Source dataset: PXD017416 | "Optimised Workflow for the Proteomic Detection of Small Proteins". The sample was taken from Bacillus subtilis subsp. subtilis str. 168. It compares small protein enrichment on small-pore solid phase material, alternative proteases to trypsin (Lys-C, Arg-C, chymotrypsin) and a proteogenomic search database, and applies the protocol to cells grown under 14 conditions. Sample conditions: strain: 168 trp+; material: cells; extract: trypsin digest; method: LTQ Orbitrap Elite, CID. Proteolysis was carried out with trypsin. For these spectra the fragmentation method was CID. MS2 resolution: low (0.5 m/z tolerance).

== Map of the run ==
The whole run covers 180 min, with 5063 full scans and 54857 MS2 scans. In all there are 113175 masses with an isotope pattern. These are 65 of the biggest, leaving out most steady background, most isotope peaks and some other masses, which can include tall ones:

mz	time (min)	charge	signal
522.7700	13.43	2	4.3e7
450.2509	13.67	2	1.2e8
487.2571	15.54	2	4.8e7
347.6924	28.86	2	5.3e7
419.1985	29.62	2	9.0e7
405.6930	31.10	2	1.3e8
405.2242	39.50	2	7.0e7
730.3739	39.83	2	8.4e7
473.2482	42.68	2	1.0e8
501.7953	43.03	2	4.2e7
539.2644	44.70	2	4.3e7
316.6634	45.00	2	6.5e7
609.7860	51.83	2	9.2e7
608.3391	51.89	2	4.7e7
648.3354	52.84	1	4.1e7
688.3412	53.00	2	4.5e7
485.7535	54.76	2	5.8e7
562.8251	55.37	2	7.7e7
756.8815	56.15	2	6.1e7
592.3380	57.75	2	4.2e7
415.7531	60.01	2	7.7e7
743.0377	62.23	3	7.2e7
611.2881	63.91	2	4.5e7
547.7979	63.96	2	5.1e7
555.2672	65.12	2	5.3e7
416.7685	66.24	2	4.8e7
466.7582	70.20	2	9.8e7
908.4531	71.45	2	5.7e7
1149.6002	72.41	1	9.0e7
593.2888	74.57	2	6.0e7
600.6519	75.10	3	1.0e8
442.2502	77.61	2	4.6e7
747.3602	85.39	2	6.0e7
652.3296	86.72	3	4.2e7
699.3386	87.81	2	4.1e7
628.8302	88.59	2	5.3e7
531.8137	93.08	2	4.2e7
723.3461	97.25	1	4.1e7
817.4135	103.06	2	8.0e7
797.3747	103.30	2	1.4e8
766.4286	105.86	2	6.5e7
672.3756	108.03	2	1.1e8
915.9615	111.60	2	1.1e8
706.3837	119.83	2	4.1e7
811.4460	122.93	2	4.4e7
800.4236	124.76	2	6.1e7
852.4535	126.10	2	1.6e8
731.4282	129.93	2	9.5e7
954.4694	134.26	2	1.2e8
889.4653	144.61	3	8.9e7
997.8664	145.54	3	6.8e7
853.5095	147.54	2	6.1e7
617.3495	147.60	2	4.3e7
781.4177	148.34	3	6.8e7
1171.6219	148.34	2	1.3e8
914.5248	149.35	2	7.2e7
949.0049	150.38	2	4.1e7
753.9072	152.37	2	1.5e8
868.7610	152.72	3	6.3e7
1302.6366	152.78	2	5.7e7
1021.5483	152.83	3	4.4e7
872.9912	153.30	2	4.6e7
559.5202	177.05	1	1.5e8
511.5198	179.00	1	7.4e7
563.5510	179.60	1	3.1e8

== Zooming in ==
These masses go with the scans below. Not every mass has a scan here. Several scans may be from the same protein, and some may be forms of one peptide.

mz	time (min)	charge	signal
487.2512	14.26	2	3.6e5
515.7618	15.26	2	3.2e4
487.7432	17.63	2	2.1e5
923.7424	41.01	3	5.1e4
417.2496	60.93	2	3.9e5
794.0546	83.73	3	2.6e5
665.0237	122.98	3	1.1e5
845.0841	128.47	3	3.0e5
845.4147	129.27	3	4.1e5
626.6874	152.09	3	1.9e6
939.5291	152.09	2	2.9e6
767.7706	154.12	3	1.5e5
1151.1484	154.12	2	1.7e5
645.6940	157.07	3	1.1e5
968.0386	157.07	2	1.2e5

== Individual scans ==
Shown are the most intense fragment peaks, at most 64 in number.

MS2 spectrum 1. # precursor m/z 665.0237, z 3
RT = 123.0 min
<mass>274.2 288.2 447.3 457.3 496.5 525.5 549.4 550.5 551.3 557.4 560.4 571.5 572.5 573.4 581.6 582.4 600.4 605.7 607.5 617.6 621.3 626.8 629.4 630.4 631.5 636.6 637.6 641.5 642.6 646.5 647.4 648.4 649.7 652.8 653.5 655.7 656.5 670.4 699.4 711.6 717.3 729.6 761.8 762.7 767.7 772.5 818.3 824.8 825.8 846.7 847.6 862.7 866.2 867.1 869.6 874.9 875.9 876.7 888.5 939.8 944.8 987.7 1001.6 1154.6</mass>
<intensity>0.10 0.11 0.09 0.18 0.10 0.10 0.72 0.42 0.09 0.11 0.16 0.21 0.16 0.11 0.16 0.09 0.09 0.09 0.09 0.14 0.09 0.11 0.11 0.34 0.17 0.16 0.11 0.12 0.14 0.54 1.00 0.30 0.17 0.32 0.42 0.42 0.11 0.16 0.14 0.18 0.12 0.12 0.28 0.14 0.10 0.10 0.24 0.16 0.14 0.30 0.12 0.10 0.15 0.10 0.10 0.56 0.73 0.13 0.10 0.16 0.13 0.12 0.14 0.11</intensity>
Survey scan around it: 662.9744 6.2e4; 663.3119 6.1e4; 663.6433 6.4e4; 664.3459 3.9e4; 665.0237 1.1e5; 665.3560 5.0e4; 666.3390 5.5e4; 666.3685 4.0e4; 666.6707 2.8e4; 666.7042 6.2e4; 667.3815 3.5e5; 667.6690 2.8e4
Peak assignments: 447.3 (y3 +NWK), 560.4 (y4 +I), 772.5 (y6 +LV), 1001.6 (y9 +GGD), 711.6 (y13 2+), 761.8 (y14 2+ +T), 875.9 (y16 2+ +DI), 525.5 (b10 2+), 717.3 (b14 2+), 641.5 (y5-H2O)
Hits:
- NQDITVHLAGGDLVINWK, very high
Source protein: Diaminopimelate epimerase (dapF, O32114)

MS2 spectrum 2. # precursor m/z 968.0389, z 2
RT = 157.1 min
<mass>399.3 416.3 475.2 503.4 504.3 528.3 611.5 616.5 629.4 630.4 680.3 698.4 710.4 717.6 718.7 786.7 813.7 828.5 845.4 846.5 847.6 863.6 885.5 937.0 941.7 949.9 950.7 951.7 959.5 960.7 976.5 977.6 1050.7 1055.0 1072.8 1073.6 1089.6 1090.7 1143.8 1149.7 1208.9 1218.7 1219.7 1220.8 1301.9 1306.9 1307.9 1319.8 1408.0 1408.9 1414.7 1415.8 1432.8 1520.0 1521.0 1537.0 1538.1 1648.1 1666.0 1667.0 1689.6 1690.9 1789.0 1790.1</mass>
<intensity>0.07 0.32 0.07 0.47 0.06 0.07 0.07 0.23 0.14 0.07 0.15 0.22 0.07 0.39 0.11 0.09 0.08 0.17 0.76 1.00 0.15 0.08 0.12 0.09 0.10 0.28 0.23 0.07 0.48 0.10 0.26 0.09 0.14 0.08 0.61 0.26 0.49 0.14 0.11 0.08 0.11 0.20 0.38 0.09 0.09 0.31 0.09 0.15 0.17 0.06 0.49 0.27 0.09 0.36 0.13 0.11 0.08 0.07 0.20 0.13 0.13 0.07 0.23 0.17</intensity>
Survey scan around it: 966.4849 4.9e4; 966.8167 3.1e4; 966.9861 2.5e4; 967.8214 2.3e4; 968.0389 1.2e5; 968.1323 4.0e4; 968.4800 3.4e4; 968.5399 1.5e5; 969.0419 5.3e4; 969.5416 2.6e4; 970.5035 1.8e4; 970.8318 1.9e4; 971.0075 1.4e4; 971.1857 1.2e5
Peak assignments: 416.3 (y4), 503.4 (y5 +S), 616.5 (y6 +L), 717.6 (y7 +T), 846.5 (y8 +E), 1072.8 (y10 +LI), 1219.7 (y11 +F), 1306.9 (y12 +S), 1408.0 (y13 +T), 1537.0 (y14 +E), 1666.0 (y15 +E), 528.3 (b4), 629.4 (b5 +T), 863.6 (b7 +SF), 976.5 (b8 +L), 1089.6 (b9 +I), 1218.7 (b10 +E), 1319.8 (b11 +T), 1432.8 (b12 +L), 1520.0 (b13 +S), 1789.0 (b16 +GLV), 828.5 (y8-H2O), 941.7 (y9-H2O), 1648.1 (y15-H2O), 611.5 (b5-H2O), 698.4 (b6-H2O), 845.4 (b7-H2O), 504.3 (y5 isotope), 630.4 (b5 isotope), 718.7 (y7 isotope), 847.6 (y8 isotope), 977.6 (b8 isotope), 1073.6 (y10 isotope), 1090.7 (b9 isotope), 1220.8 (y11 isotope), 1307.9 (y12 isotope), 1408.9 (y13 isotope), 1521.0 (b13 isotope), 1538.1 (y14 isotope), 1667.0 (y15 isotope), 1790.1 (b16 isotope)
Hits:
- [Carbamidomethyl]-LVEETSFLIETLSGLVK, moderate
Source protein: Diaminopimelate epimerase (dapF, O32114), if the peptide is right

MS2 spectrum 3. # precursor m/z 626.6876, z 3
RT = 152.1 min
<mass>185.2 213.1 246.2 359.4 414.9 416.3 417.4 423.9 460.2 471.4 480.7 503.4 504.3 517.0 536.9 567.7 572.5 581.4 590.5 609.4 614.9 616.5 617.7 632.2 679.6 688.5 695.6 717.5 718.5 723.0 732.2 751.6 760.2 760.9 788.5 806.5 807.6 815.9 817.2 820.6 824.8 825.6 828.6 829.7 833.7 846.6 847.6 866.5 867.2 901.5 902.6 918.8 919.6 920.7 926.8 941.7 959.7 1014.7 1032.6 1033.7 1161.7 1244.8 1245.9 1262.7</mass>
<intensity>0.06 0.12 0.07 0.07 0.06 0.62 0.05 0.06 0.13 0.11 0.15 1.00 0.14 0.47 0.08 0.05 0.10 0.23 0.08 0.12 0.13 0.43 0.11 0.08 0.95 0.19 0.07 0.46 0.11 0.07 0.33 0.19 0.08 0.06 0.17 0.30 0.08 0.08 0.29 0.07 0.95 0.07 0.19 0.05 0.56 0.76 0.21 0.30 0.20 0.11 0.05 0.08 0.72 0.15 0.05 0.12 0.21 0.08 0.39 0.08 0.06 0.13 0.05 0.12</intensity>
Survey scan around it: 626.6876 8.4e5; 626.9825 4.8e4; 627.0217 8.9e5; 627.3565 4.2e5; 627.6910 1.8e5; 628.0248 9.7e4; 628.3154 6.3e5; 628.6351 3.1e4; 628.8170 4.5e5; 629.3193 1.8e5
Peak assignments: 246.2 (y2 +VK), 416.3 (y4 +GL), 503.4 (y5 +S), 616.5 (y6 +L), 717.5 (y7 +T), 846.6 (y8 +E), 423.9 (y8 2+), 959.7 (y9 +I), 480.7 (y9 2+), 536.9 (y10 2+ +L), 833.7 (y15 2+), 806.5 (b7), 919.6 (b8 +L), 460.2 (b8 2+), 1032.6 (b9 +I), 517.0 (b9 2+), 1161.7 (b10 +E), 581.4 (b10 2+), 1262.7 (b11 +T), 632.2 (b11 2+), 688.5 (b12 2+ +L), 732.2 (b13 2+ +S), 817.2 (b15 2+ +GL), 866.5 (b16 2+ +V), 828.6 (y8-H2O), 414.9 (y8-H2O 2+), 941.7 (y9-H2O), 695.6 (y13-H2O 2+), 788.5 (b7-H2O), 901.5 (b8-H2O), 1014.7 (b9-H2O), 679.6 (b12-H2O 2+), 723.0 (b13-H2O 2+), 751.6 (b14-H2O 2+), 185.2 (a2), 471.4 (b4 or y9-H2O 2+), 572.5 (b10-H2O 2+ or b5), 417.4 (y4 isotope), 504.3 (y5 isotope), 617.7 (y6 isotope), 718.5 (y7 isotope), 807.6 (b7 isotope), 829.7 (y8-H2O isotope), 847.6 (y8 isotope), 902.6 (b8-H2O isotope), 920.7 (b8 isotope), 1033.7 (b9 isotope)
Hits:
- LVEETSFLIETLSGLVK, very high
Source protein: Diaminopimelate epimerase (dapF, O32114)

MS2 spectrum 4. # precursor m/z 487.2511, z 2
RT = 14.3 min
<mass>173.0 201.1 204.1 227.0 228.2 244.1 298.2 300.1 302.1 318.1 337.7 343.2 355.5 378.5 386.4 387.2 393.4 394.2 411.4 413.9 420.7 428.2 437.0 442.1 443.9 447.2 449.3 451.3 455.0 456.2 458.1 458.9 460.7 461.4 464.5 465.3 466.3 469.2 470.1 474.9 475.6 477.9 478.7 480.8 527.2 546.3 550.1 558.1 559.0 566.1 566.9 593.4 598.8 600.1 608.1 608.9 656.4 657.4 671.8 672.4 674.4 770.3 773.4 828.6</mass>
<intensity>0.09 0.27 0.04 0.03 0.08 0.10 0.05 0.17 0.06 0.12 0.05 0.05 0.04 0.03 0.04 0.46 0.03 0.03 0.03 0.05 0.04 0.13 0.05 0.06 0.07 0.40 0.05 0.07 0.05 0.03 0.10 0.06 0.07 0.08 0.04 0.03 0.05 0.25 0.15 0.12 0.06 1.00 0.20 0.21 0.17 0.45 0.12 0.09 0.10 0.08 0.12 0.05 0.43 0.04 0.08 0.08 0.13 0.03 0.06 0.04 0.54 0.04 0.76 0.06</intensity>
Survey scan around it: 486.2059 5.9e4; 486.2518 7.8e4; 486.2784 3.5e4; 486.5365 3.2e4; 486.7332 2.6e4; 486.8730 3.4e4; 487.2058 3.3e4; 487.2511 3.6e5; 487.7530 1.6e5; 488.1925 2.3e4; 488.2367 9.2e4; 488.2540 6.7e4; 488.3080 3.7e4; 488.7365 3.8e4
Peak assignments: 204.1 (y2 +GK), 318.1 (y3 +N), 447.2 (y4 +E), 546.3 (y5 +V), 674.4 (y6 +Q), 773.4 (y7 +V), 387.2 (y7 2+), 201.1 (b2 +AE), 300.1 (b3 +V), 428.2 (b4 +Q), 527.2 (b5 +V), 656.4 (b6 +E), 770.3 (b7 +N), 173.0 (a2), 477.9 (precursor-H2O 2+), 657.4 (b6 isotope)
Hits:
- AEVQVENGK, very high
Source protein: Diaminopimelate epimerase (dapF, O32114)

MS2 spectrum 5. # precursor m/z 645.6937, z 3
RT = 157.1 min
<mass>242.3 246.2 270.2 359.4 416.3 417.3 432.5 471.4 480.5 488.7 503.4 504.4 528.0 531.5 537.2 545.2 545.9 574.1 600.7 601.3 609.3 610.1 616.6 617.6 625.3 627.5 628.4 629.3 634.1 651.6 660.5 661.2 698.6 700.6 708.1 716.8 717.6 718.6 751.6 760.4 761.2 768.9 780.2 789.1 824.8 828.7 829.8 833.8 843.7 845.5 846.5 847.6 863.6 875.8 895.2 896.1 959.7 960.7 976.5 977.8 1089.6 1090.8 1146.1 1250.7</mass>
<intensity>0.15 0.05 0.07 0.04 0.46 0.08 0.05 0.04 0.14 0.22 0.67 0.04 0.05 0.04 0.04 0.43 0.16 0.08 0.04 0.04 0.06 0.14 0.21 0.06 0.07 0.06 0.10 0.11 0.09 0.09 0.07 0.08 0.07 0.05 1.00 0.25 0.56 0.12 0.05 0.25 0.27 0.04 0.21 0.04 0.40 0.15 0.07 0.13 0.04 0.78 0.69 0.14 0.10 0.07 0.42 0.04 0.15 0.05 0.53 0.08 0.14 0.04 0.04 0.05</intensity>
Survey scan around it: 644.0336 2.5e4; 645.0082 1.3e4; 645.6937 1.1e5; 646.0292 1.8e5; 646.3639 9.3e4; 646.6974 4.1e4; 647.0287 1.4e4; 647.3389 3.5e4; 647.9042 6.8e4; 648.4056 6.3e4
Against scan 3, the neutral mass is about 57.02 Da heavier. Shared peaks include that scan's y2, y4, y5, y6, y7, y9, y9 2+ and y15 2+. Moved by the same mass, divided by the ion's charge: that scan's b7 to 863.6, b8 to 976.5, b8 2+ to 488.7, b9 to 1089.6, b9 2+ to 545.2.
Peak assignments: 246.2 (y2 +VK), 416.3 (y4 +GL), 503.4 (y5 +S), 616.6 (y6 +L), 717.6 (y7 +T), 959.7 (y9 +IE), 480.5 (y9 2+), 768.9 (y14 2+), 833.8 (y15 2+ +E), 270.2 (b2 +[Carbamidomethyl]-LV), 629.3 (b5 +EET), 863.6 (b7 +SF), 976.5 (b8 +L), 488.7 (b8 2+), 1089.6 (b9 +I), 545.2 (b9 2+), 610.1 (b10 2+ +E), 660.5 (b11 2+ +T), 716.8 (b12 2+ +L), 789.1 (b14 2+ +SG), 845.5 (b15 2+ +L), 895.2 (b16 2+ +V), 700.6 (y7-NH3), 471.4 (y9-H2O 2+), 651.6 (b11-H2O 2+), 708.1 (b12-H2O 2+), 751.6 (b13-H2O 2+), 780.2 (b14-H2O 2+), 242.3 (a2), 417.3 (y4 isotope), 504.4 (y5 isotope), 617.6 (y6 isotope), 718.6 (y7 isotope), 960.7 (y9 isotope)
Hits:
- [Carbamidomethyl]-LVEETSFLIETLSGLVK, low
Source protein: Diaminopimelate epimerase (dapF, O32114), if the peptide is right

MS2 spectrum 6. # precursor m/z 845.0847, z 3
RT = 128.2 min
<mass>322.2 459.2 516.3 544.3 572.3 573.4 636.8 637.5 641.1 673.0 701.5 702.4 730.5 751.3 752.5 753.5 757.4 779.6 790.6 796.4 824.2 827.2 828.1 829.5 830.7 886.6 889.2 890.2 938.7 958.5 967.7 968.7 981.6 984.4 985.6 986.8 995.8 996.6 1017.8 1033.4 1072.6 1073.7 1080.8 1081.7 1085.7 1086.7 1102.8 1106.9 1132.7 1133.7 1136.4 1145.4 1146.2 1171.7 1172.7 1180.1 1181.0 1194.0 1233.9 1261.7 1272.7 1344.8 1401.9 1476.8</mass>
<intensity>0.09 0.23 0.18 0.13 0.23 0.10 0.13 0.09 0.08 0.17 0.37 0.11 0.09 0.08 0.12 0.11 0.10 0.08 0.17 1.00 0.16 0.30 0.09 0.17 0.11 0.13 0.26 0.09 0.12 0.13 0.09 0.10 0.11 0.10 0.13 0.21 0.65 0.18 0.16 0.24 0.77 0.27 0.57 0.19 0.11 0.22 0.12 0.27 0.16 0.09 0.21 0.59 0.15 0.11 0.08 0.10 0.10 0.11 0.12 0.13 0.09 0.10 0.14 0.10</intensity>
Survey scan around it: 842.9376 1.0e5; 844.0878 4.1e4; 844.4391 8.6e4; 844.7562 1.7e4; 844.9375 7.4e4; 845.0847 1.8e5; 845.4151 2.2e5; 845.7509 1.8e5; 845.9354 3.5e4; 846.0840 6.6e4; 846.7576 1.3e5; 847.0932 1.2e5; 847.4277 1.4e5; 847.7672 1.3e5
Peak assignments: 322.2 (y2 +FR), 459.2 (y3 +H), 572.3 (y4 +L), 829.5 (y6 +QE), 958.5 (y7 +E), 1072.6 (y8 +N), 1171.7 (y9 +V), 1272.7 (y10 +T), 636.8 (y10 2+), 1401.9 (y11 +E), 751.3 (y12 2+ +V), 889.2 (y14 2+ +EF), 938.7 (y15 2+ +V), 995.8 (y16 2+ +N), 1080.8 (y18 2+ +GI), 1145.4 (y19 2+ +E), 1194.0 (y20 2+ +P), 796.4 (y20 3+), 544.3 (b5), 757.4 (b7 +NV), 886.6 (b8 +E), 1033.4 (b9 +F), 1132.7 (b10 +V), 1261.7 (b11 +E), 981.6 (b17 2+), 1106.9 (b19 2+ +LH), 1180.1 (b20 2+ +F), 673.0 (b12-H2O 2+), 779.6 (b14-H2O 2+), 516.3 (a5), 701.5 (y5 or y11 2+), 573.4 (y4 isotope), 830.7 (y6 isotope), 1073.7 (y8 isotope), 1133.7 (b10 isotope), 1172.7 (y9 isotope)
Hits:
- FPEGINVEFVETVNEQELHFR, very high
Source protein: Diaminopimelate epimerase (dapF, O32114)

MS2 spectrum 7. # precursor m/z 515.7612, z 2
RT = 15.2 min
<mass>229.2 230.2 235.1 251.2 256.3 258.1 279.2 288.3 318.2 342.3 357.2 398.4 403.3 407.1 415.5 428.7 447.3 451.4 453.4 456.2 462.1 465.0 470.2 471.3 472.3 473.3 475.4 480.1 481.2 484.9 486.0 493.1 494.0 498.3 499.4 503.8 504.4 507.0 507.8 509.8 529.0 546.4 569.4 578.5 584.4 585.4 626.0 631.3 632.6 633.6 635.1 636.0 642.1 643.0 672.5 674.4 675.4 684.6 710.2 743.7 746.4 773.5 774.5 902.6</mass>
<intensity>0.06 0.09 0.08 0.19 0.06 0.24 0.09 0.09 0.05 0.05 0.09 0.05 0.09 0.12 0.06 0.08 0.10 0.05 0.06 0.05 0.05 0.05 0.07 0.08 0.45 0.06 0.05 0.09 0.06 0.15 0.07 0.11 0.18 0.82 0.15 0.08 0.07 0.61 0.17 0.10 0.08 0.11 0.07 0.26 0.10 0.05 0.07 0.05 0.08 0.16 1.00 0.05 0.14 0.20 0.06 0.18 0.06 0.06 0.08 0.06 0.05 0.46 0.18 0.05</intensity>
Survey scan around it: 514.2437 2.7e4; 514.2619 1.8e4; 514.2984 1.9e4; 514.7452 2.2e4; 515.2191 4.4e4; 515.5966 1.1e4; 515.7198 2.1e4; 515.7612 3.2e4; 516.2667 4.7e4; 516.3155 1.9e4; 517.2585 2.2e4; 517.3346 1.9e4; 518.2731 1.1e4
Compared with scan 4, the neutral mass is about 57.02 Da heavier. Recurring here: scan 4's y3, y4, y5, y6 and y7. Moved by the same mass: scan 4's b2 to 258.1, b3 to 357.2, b5 to 584.4.
Peak assignments: 318.2 (y3 +NGK), 447.3 (y4 +E), 546.4 (y5 +V), 674.4 (y6 +Q), 773.5 (y7 +V), 902.6 (y8 +E), 258.1 (b2 +[Carbamidomethyl]-AE), 357.2 (b3 +V), 584.4 (b5 +QV), 230.2 (a2), 507.0 (precursor-H2O 2+), 585.4 (b5 isotope), 675.4 (y6 isotope), 774.5 (y7 isotope)
Hits:
- [Carbamidomethyl]-AEVQVENGK, moderate
- AE[Carbamidomethyl]VQVENGK, very low
Positional isomers that this scan does not fully resolve.
Source protein: Diaminopimelate epimerase (dapF, O32114)

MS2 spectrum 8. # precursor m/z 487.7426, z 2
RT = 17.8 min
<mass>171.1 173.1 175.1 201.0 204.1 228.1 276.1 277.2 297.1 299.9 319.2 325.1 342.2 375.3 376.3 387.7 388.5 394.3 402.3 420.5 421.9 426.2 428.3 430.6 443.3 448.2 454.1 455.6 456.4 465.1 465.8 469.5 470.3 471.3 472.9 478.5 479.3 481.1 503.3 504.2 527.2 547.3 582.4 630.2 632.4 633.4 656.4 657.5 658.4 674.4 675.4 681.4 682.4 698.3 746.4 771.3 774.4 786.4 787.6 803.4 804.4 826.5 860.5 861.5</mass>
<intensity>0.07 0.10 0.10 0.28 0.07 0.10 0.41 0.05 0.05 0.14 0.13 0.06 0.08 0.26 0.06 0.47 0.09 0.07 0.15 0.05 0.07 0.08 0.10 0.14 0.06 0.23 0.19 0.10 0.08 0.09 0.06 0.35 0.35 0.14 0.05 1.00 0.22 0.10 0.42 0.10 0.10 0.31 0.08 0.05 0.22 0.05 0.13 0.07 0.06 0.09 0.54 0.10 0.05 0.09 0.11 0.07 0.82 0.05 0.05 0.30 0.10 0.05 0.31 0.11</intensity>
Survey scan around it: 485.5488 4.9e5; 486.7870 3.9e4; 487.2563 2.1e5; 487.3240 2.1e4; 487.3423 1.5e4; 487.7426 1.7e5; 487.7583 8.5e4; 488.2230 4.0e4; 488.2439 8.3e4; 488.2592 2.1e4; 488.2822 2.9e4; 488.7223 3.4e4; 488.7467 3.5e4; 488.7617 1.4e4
Against scan 4, the neutral mass is about 0.98 Da heavier. Recurring here: scan 4's b2, b4, b5, b6, y2 and y7 2+.
Peak assignments: 204.1 (y2 +GK), 319.2 (y3 +N[Deamidated]), 448.2 (y4 +E), 547.3 (y5 +V), 675.4 (y6 +Q), 774.4 (y7 +V), 387.7 (y7 2+), 201.0 (b2 +AE), 428.3 (b4 +VQ), 527.2 (b5 +V), 656.4 (b6 +E), 771.3 (b7 +N[Deamidated]), 173.1 (a2), 478.5 (precursor-H2O 2+)
Hits:
- AEVQVEN[Deamidated]GK, very high
Source protein: Diaminopimelate epimerase (dapF, O32114)

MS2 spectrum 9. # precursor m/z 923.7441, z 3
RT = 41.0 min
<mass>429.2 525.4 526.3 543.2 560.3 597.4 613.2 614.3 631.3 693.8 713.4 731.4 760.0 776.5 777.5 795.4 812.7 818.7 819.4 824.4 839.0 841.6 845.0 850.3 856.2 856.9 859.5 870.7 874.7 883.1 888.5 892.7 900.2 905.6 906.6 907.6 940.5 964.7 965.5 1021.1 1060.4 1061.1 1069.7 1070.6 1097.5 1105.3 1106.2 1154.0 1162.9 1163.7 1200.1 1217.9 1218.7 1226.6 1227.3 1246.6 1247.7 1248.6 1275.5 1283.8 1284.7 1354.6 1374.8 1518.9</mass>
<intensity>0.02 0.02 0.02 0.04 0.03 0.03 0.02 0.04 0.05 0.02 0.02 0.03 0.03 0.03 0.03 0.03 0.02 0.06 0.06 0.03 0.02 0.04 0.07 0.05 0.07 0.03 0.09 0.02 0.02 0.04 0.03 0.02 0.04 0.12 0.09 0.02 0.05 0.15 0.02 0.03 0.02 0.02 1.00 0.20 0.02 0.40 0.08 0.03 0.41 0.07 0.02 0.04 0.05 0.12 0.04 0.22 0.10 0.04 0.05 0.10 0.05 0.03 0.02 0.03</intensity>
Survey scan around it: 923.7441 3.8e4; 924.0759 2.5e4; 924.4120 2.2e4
Peak assignments: 776.5 (y7), 964.7 (y20 2+), 1021.1 (y21 2+ +I), 1069.7 (y22 2+ +P), 1105.3 (y23 2+ +A), 1162.9 (y24 2+ +D), 1226.6 (y25 2+ +Q), 1283.8 (y26 2+ +N), 560.3 (b5), 631.3 (b6 +A), 841.6 (b8 +PI), 543.2 (b5-NH3), 613.2 (b6-H2O), 824.4 (b8-NH3)
Hits:
- AMNQDAPIYQGSGGGSAASNDDEEAKGK selected as M+1, high
Source protein: PTS system fructose-specific EIIABC component (fruA, P71012)

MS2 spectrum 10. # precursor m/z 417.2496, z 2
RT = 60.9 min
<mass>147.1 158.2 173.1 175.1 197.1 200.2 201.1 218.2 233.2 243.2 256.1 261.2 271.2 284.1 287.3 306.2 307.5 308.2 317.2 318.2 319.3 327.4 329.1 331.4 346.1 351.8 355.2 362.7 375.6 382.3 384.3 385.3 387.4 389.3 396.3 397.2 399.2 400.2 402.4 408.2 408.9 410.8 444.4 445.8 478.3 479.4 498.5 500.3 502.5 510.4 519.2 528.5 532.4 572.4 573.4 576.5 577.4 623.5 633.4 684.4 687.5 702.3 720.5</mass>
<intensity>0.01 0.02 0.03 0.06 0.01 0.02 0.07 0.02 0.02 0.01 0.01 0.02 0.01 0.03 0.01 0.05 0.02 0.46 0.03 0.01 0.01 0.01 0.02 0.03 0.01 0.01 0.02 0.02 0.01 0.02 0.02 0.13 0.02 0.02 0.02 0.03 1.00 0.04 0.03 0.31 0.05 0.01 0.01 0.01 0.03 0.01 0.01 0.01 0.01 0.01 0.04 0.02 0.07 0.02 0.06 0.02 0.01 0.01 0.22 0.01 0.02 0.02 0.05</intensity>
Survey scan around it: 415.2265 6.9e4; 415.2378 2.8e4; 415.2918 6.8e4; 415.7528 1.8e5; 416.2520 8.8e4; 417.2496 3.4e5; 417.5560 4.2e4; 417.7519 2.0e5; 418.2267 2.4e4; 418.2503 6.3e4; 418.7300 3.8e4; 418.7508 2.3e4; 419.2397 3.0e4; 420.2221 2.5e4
Peak assignments: 175.1 (y1 +R), 306.2 (y2 +M), 532.4 (y4 +LL), 633.4 (y5 +T), 317.2 (y5 2+), 720.5 (y6 +S), 201.1 (b2 +LS), 528.5 (b5 +TLL), 308.2 (y5-H2O 2+), 284.1 (b3-H2O), 397.2 (b4-H2O), 173.1 (a2), 408.2 (precursor-H2O 2+)
Hits:
- LSTLLMR, moderate
Source protein: PTS system fructose-specific EIIABC component (fruA, P71012), if the peptide is right

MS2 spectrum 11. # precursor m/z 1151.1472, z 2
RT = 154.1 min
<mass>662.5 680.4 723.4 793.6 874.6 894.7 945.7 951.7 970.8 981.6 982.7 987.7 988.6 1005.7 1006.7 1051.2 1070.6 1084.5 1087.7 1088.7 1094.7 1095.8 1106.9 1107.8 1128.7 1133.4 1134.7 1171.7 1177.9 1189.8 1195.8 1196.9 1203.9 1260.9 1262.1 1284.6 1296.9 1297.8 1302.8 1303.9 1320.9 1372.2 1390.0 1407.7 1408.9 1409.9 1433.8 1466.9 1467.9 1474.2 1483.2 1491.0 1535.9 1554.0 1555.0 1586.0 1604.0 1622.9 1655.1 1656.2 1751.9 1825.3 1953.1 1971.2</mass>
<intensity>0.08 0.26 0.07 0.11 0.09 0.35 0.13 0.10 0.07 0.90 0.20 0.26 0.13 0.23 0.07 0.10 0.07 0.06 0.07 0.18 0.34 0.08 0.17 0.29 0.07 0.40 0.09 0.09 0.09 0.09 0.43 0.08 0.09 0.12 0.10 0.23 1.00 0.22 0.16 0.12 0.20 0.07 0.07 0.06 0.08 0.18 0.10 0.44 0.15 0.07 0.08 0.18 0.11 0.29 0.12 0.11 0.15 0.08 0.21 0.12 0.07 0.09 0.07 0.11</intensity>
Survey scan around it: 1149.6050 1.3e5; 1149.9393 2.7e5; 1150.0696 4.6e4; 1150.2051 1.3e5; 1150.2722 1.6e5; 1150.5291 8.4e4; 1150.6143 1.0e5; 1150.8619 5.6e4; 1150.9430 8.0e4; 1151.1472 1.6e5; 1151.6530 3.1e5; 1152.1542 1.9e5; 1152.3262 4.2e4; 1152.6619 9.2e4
Peak assignments: 680.4 (y6), 793.6 (y7 +I), 894.7 (y8 +T), 981.6 (y9 +S), 1094.7 (y10 +L), 1195.8 (y11 +T), 1296.9 (y12 +T), 1409.9 (y13 +L), 1466.9 (y14 +G), 1554.0 (y15 +S), 1655.1 (y16 +T), 1051.2 (y20 2+), 1005.7 (b10), 1106.9 (b11 +T), 1320.9 (b13 +TL), 1971.2 (b19), 662.5 (y6-H2O), 1177.9 (y11-H2O), 1535.9 (y15-H2O), 874.6 (b9-H2O), 987.7 (b10-H2O), 1088.7 (b11-H2O), 1189.8 (b12-H2O), 1302.8 (b13-H2O), 1390.0 (b14-H2O), 1491.0 (b15-H2O), 1604.0 (b16-H2O), 1953.1 (b19-H2O), 982.7 (y9 isotope), 988.6 (b10-H2O isotope), 1006.7 (b10 isotope), 1095.8 (y10 isotope), 1196.9 (y11 isotope), 1297.8 (y12 isotope), 1303.9 (b13-H2O isotope), 1467.9 (y14 isotope), 1555.0 (y15 isotope), 1656.2 (y16 isotope)
Hits:
- VTIYGLTSGLTTLSTIFTTLAK, very high
Source protein: Aspartokinase 2 (lysC, P08495)

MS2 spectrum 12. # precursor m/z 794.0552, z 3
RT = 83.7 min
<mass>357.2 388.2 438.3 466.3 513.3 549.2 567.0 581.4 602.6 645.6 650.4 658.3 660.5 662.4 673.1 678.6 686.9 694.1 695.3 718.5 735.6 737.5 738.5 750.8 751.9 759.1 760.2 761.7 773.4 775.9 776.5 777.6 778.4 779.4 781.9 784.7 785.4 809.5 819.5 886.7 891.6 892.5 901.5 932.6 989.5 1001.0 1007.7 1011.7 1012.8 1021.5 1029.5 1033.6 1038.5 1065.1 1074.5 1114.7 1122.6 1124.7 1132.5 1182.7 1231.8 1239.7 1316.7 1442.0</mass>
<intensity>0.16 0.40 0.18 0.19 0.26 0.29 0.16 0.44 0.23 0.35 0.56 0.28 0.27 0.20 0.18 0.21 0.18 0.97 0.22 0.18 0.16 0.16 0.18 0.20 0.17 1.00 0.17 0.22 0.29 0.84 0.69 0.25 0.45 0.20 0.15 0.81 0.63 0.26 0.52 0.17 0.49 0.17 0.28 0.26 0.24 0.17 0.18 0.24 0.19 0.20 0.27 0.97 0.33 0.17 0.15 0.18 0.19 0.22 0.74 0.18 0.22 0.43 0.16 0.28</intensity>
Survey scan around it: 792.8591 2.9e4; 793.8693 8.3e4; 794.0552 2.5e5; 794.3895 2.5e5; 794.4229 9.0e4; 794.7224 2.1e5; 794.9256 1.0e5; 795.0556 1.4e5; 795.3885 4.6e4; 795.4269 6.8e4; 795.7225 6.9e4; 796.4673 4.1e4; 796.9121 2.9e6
Peak assignments: nothing assigned
Hits: no confident match

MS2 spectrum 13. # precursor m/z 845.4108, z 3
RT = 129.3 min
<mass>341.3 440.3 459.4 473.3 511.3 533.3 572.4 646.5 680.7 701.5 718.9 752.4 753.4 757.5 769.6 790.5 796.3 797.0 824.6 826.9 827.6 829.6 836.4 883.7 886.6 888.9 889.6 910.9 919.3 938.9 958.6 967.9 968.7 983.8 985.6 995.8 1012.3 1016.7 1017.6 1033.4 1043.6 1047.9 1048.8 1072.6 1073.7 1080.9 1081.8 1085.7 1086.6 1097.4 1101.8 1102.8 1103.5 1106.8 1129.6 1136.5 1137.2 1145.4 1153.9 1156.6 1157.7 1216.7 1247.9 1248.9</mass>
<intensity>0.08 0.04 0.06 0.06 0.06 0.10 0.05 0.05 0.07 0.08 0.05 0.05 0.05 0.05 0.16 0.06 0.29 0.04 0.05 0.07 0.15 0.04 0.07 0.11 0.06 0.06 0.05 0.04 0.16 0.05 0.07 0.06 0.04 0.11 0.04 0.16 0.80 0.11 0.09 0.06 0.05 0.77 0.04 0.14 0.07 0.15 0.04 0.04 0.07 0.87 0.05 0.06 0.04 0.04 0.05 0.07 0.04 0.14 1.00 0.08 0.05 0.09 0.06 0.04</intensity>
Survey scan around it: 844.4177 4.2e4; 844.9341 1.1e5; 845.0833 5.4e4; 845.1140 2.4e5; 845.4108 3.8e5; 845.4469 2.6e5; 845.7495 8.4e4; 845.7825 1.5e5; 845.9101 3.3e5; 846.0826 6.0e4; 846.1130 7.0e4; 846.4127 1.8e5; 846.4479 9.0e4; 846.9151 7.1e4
Relative to scan 6, the neutral mass is about 0.98 Da heavier. The peaks in common include that scan's y3, y4, y6, y7, y14 2+, y16 2+, y18 2+ and y19 2+.
Peak assignments: 459.4 (y3 +HFR), 572.4 (y4 +L), 701.5 (y5 +E), 829.6 (y6 +Q), 958.6 (y7 +E), 889.6 (y14 2+), 995.8 (y16 2+ +NV), 1080.9 (y18 2+ +GI), 1145.4 (y19 2+ +E), 757.5 (b7), 886.6 (b8 +E), 1033.4 (b9 +F)
Hits:
- FPEGINVEFVETVN[Deamidated]EQELHFR, moderate
- FPEGIN[Deamidated]VEFVETVNEQELHFR, very low
Positional isomers that this scan does not fully resolve.
Source protein: Diaminopimelate epimerase (dapF, O32114), if the peptide is right

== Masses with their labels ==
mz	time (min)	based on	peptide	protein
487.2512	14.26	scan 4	AEVQVENGK	dapF
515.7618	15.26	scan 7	[Carbamidomethyl]-AEVQVENGK (site uncertain)	dapF
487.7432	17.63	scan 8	AEVQVEN[Deamidated]GK	dapF
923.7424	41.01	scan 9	AMNQDAPIYQGSGGGSAASNDDEEAKGK selected as M+1	fruA
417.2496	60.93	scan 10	LSTLLMR (uncertain)	fruA, if the peptide is right
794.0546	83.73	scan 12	unassigned	-
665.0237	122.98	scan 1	NQDITVHLAGGDLVINWK	dapF
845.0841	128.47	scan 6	FPEGINVEFVETVNEQELHFR	dapF
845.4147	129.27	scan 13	FPEGINVEFVETVN[Deamidated]EQELHFR (uncertain)	dapF, if the peptide is right
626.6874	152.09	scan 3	LVEETSFLIETLSGLVK	dapF
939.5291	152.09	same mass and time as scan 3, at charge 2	LVEETSFLIETLSGLVK	dapF
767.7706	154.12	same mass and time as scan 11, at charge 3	VTIYGLTSGLTTLSTIFTTLAK	lysC
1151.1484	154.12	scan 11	VTIYGLTSGLTTLSTIFTTLAK	lysC
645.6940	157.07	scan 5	[Carbamidomethyl]-LVEETSFLIETLSGLVK (uncertain)	dapF, if the peptide is right
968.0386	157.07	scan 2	[Carbamidomethyl]-LVEETSFLIETLSGLVK (uncertain)	dapF, if the peptide is right

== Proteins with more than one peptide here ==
- Scans 1, 3, 4, 6, 7 and 8: 4 peptides of Diaminopimelate epimerase (dapF, O32114). These scans cover residues 92-117, 194-214 and 246-263 of its 284 residues. Scans 2, 5 and 13 may belong here too.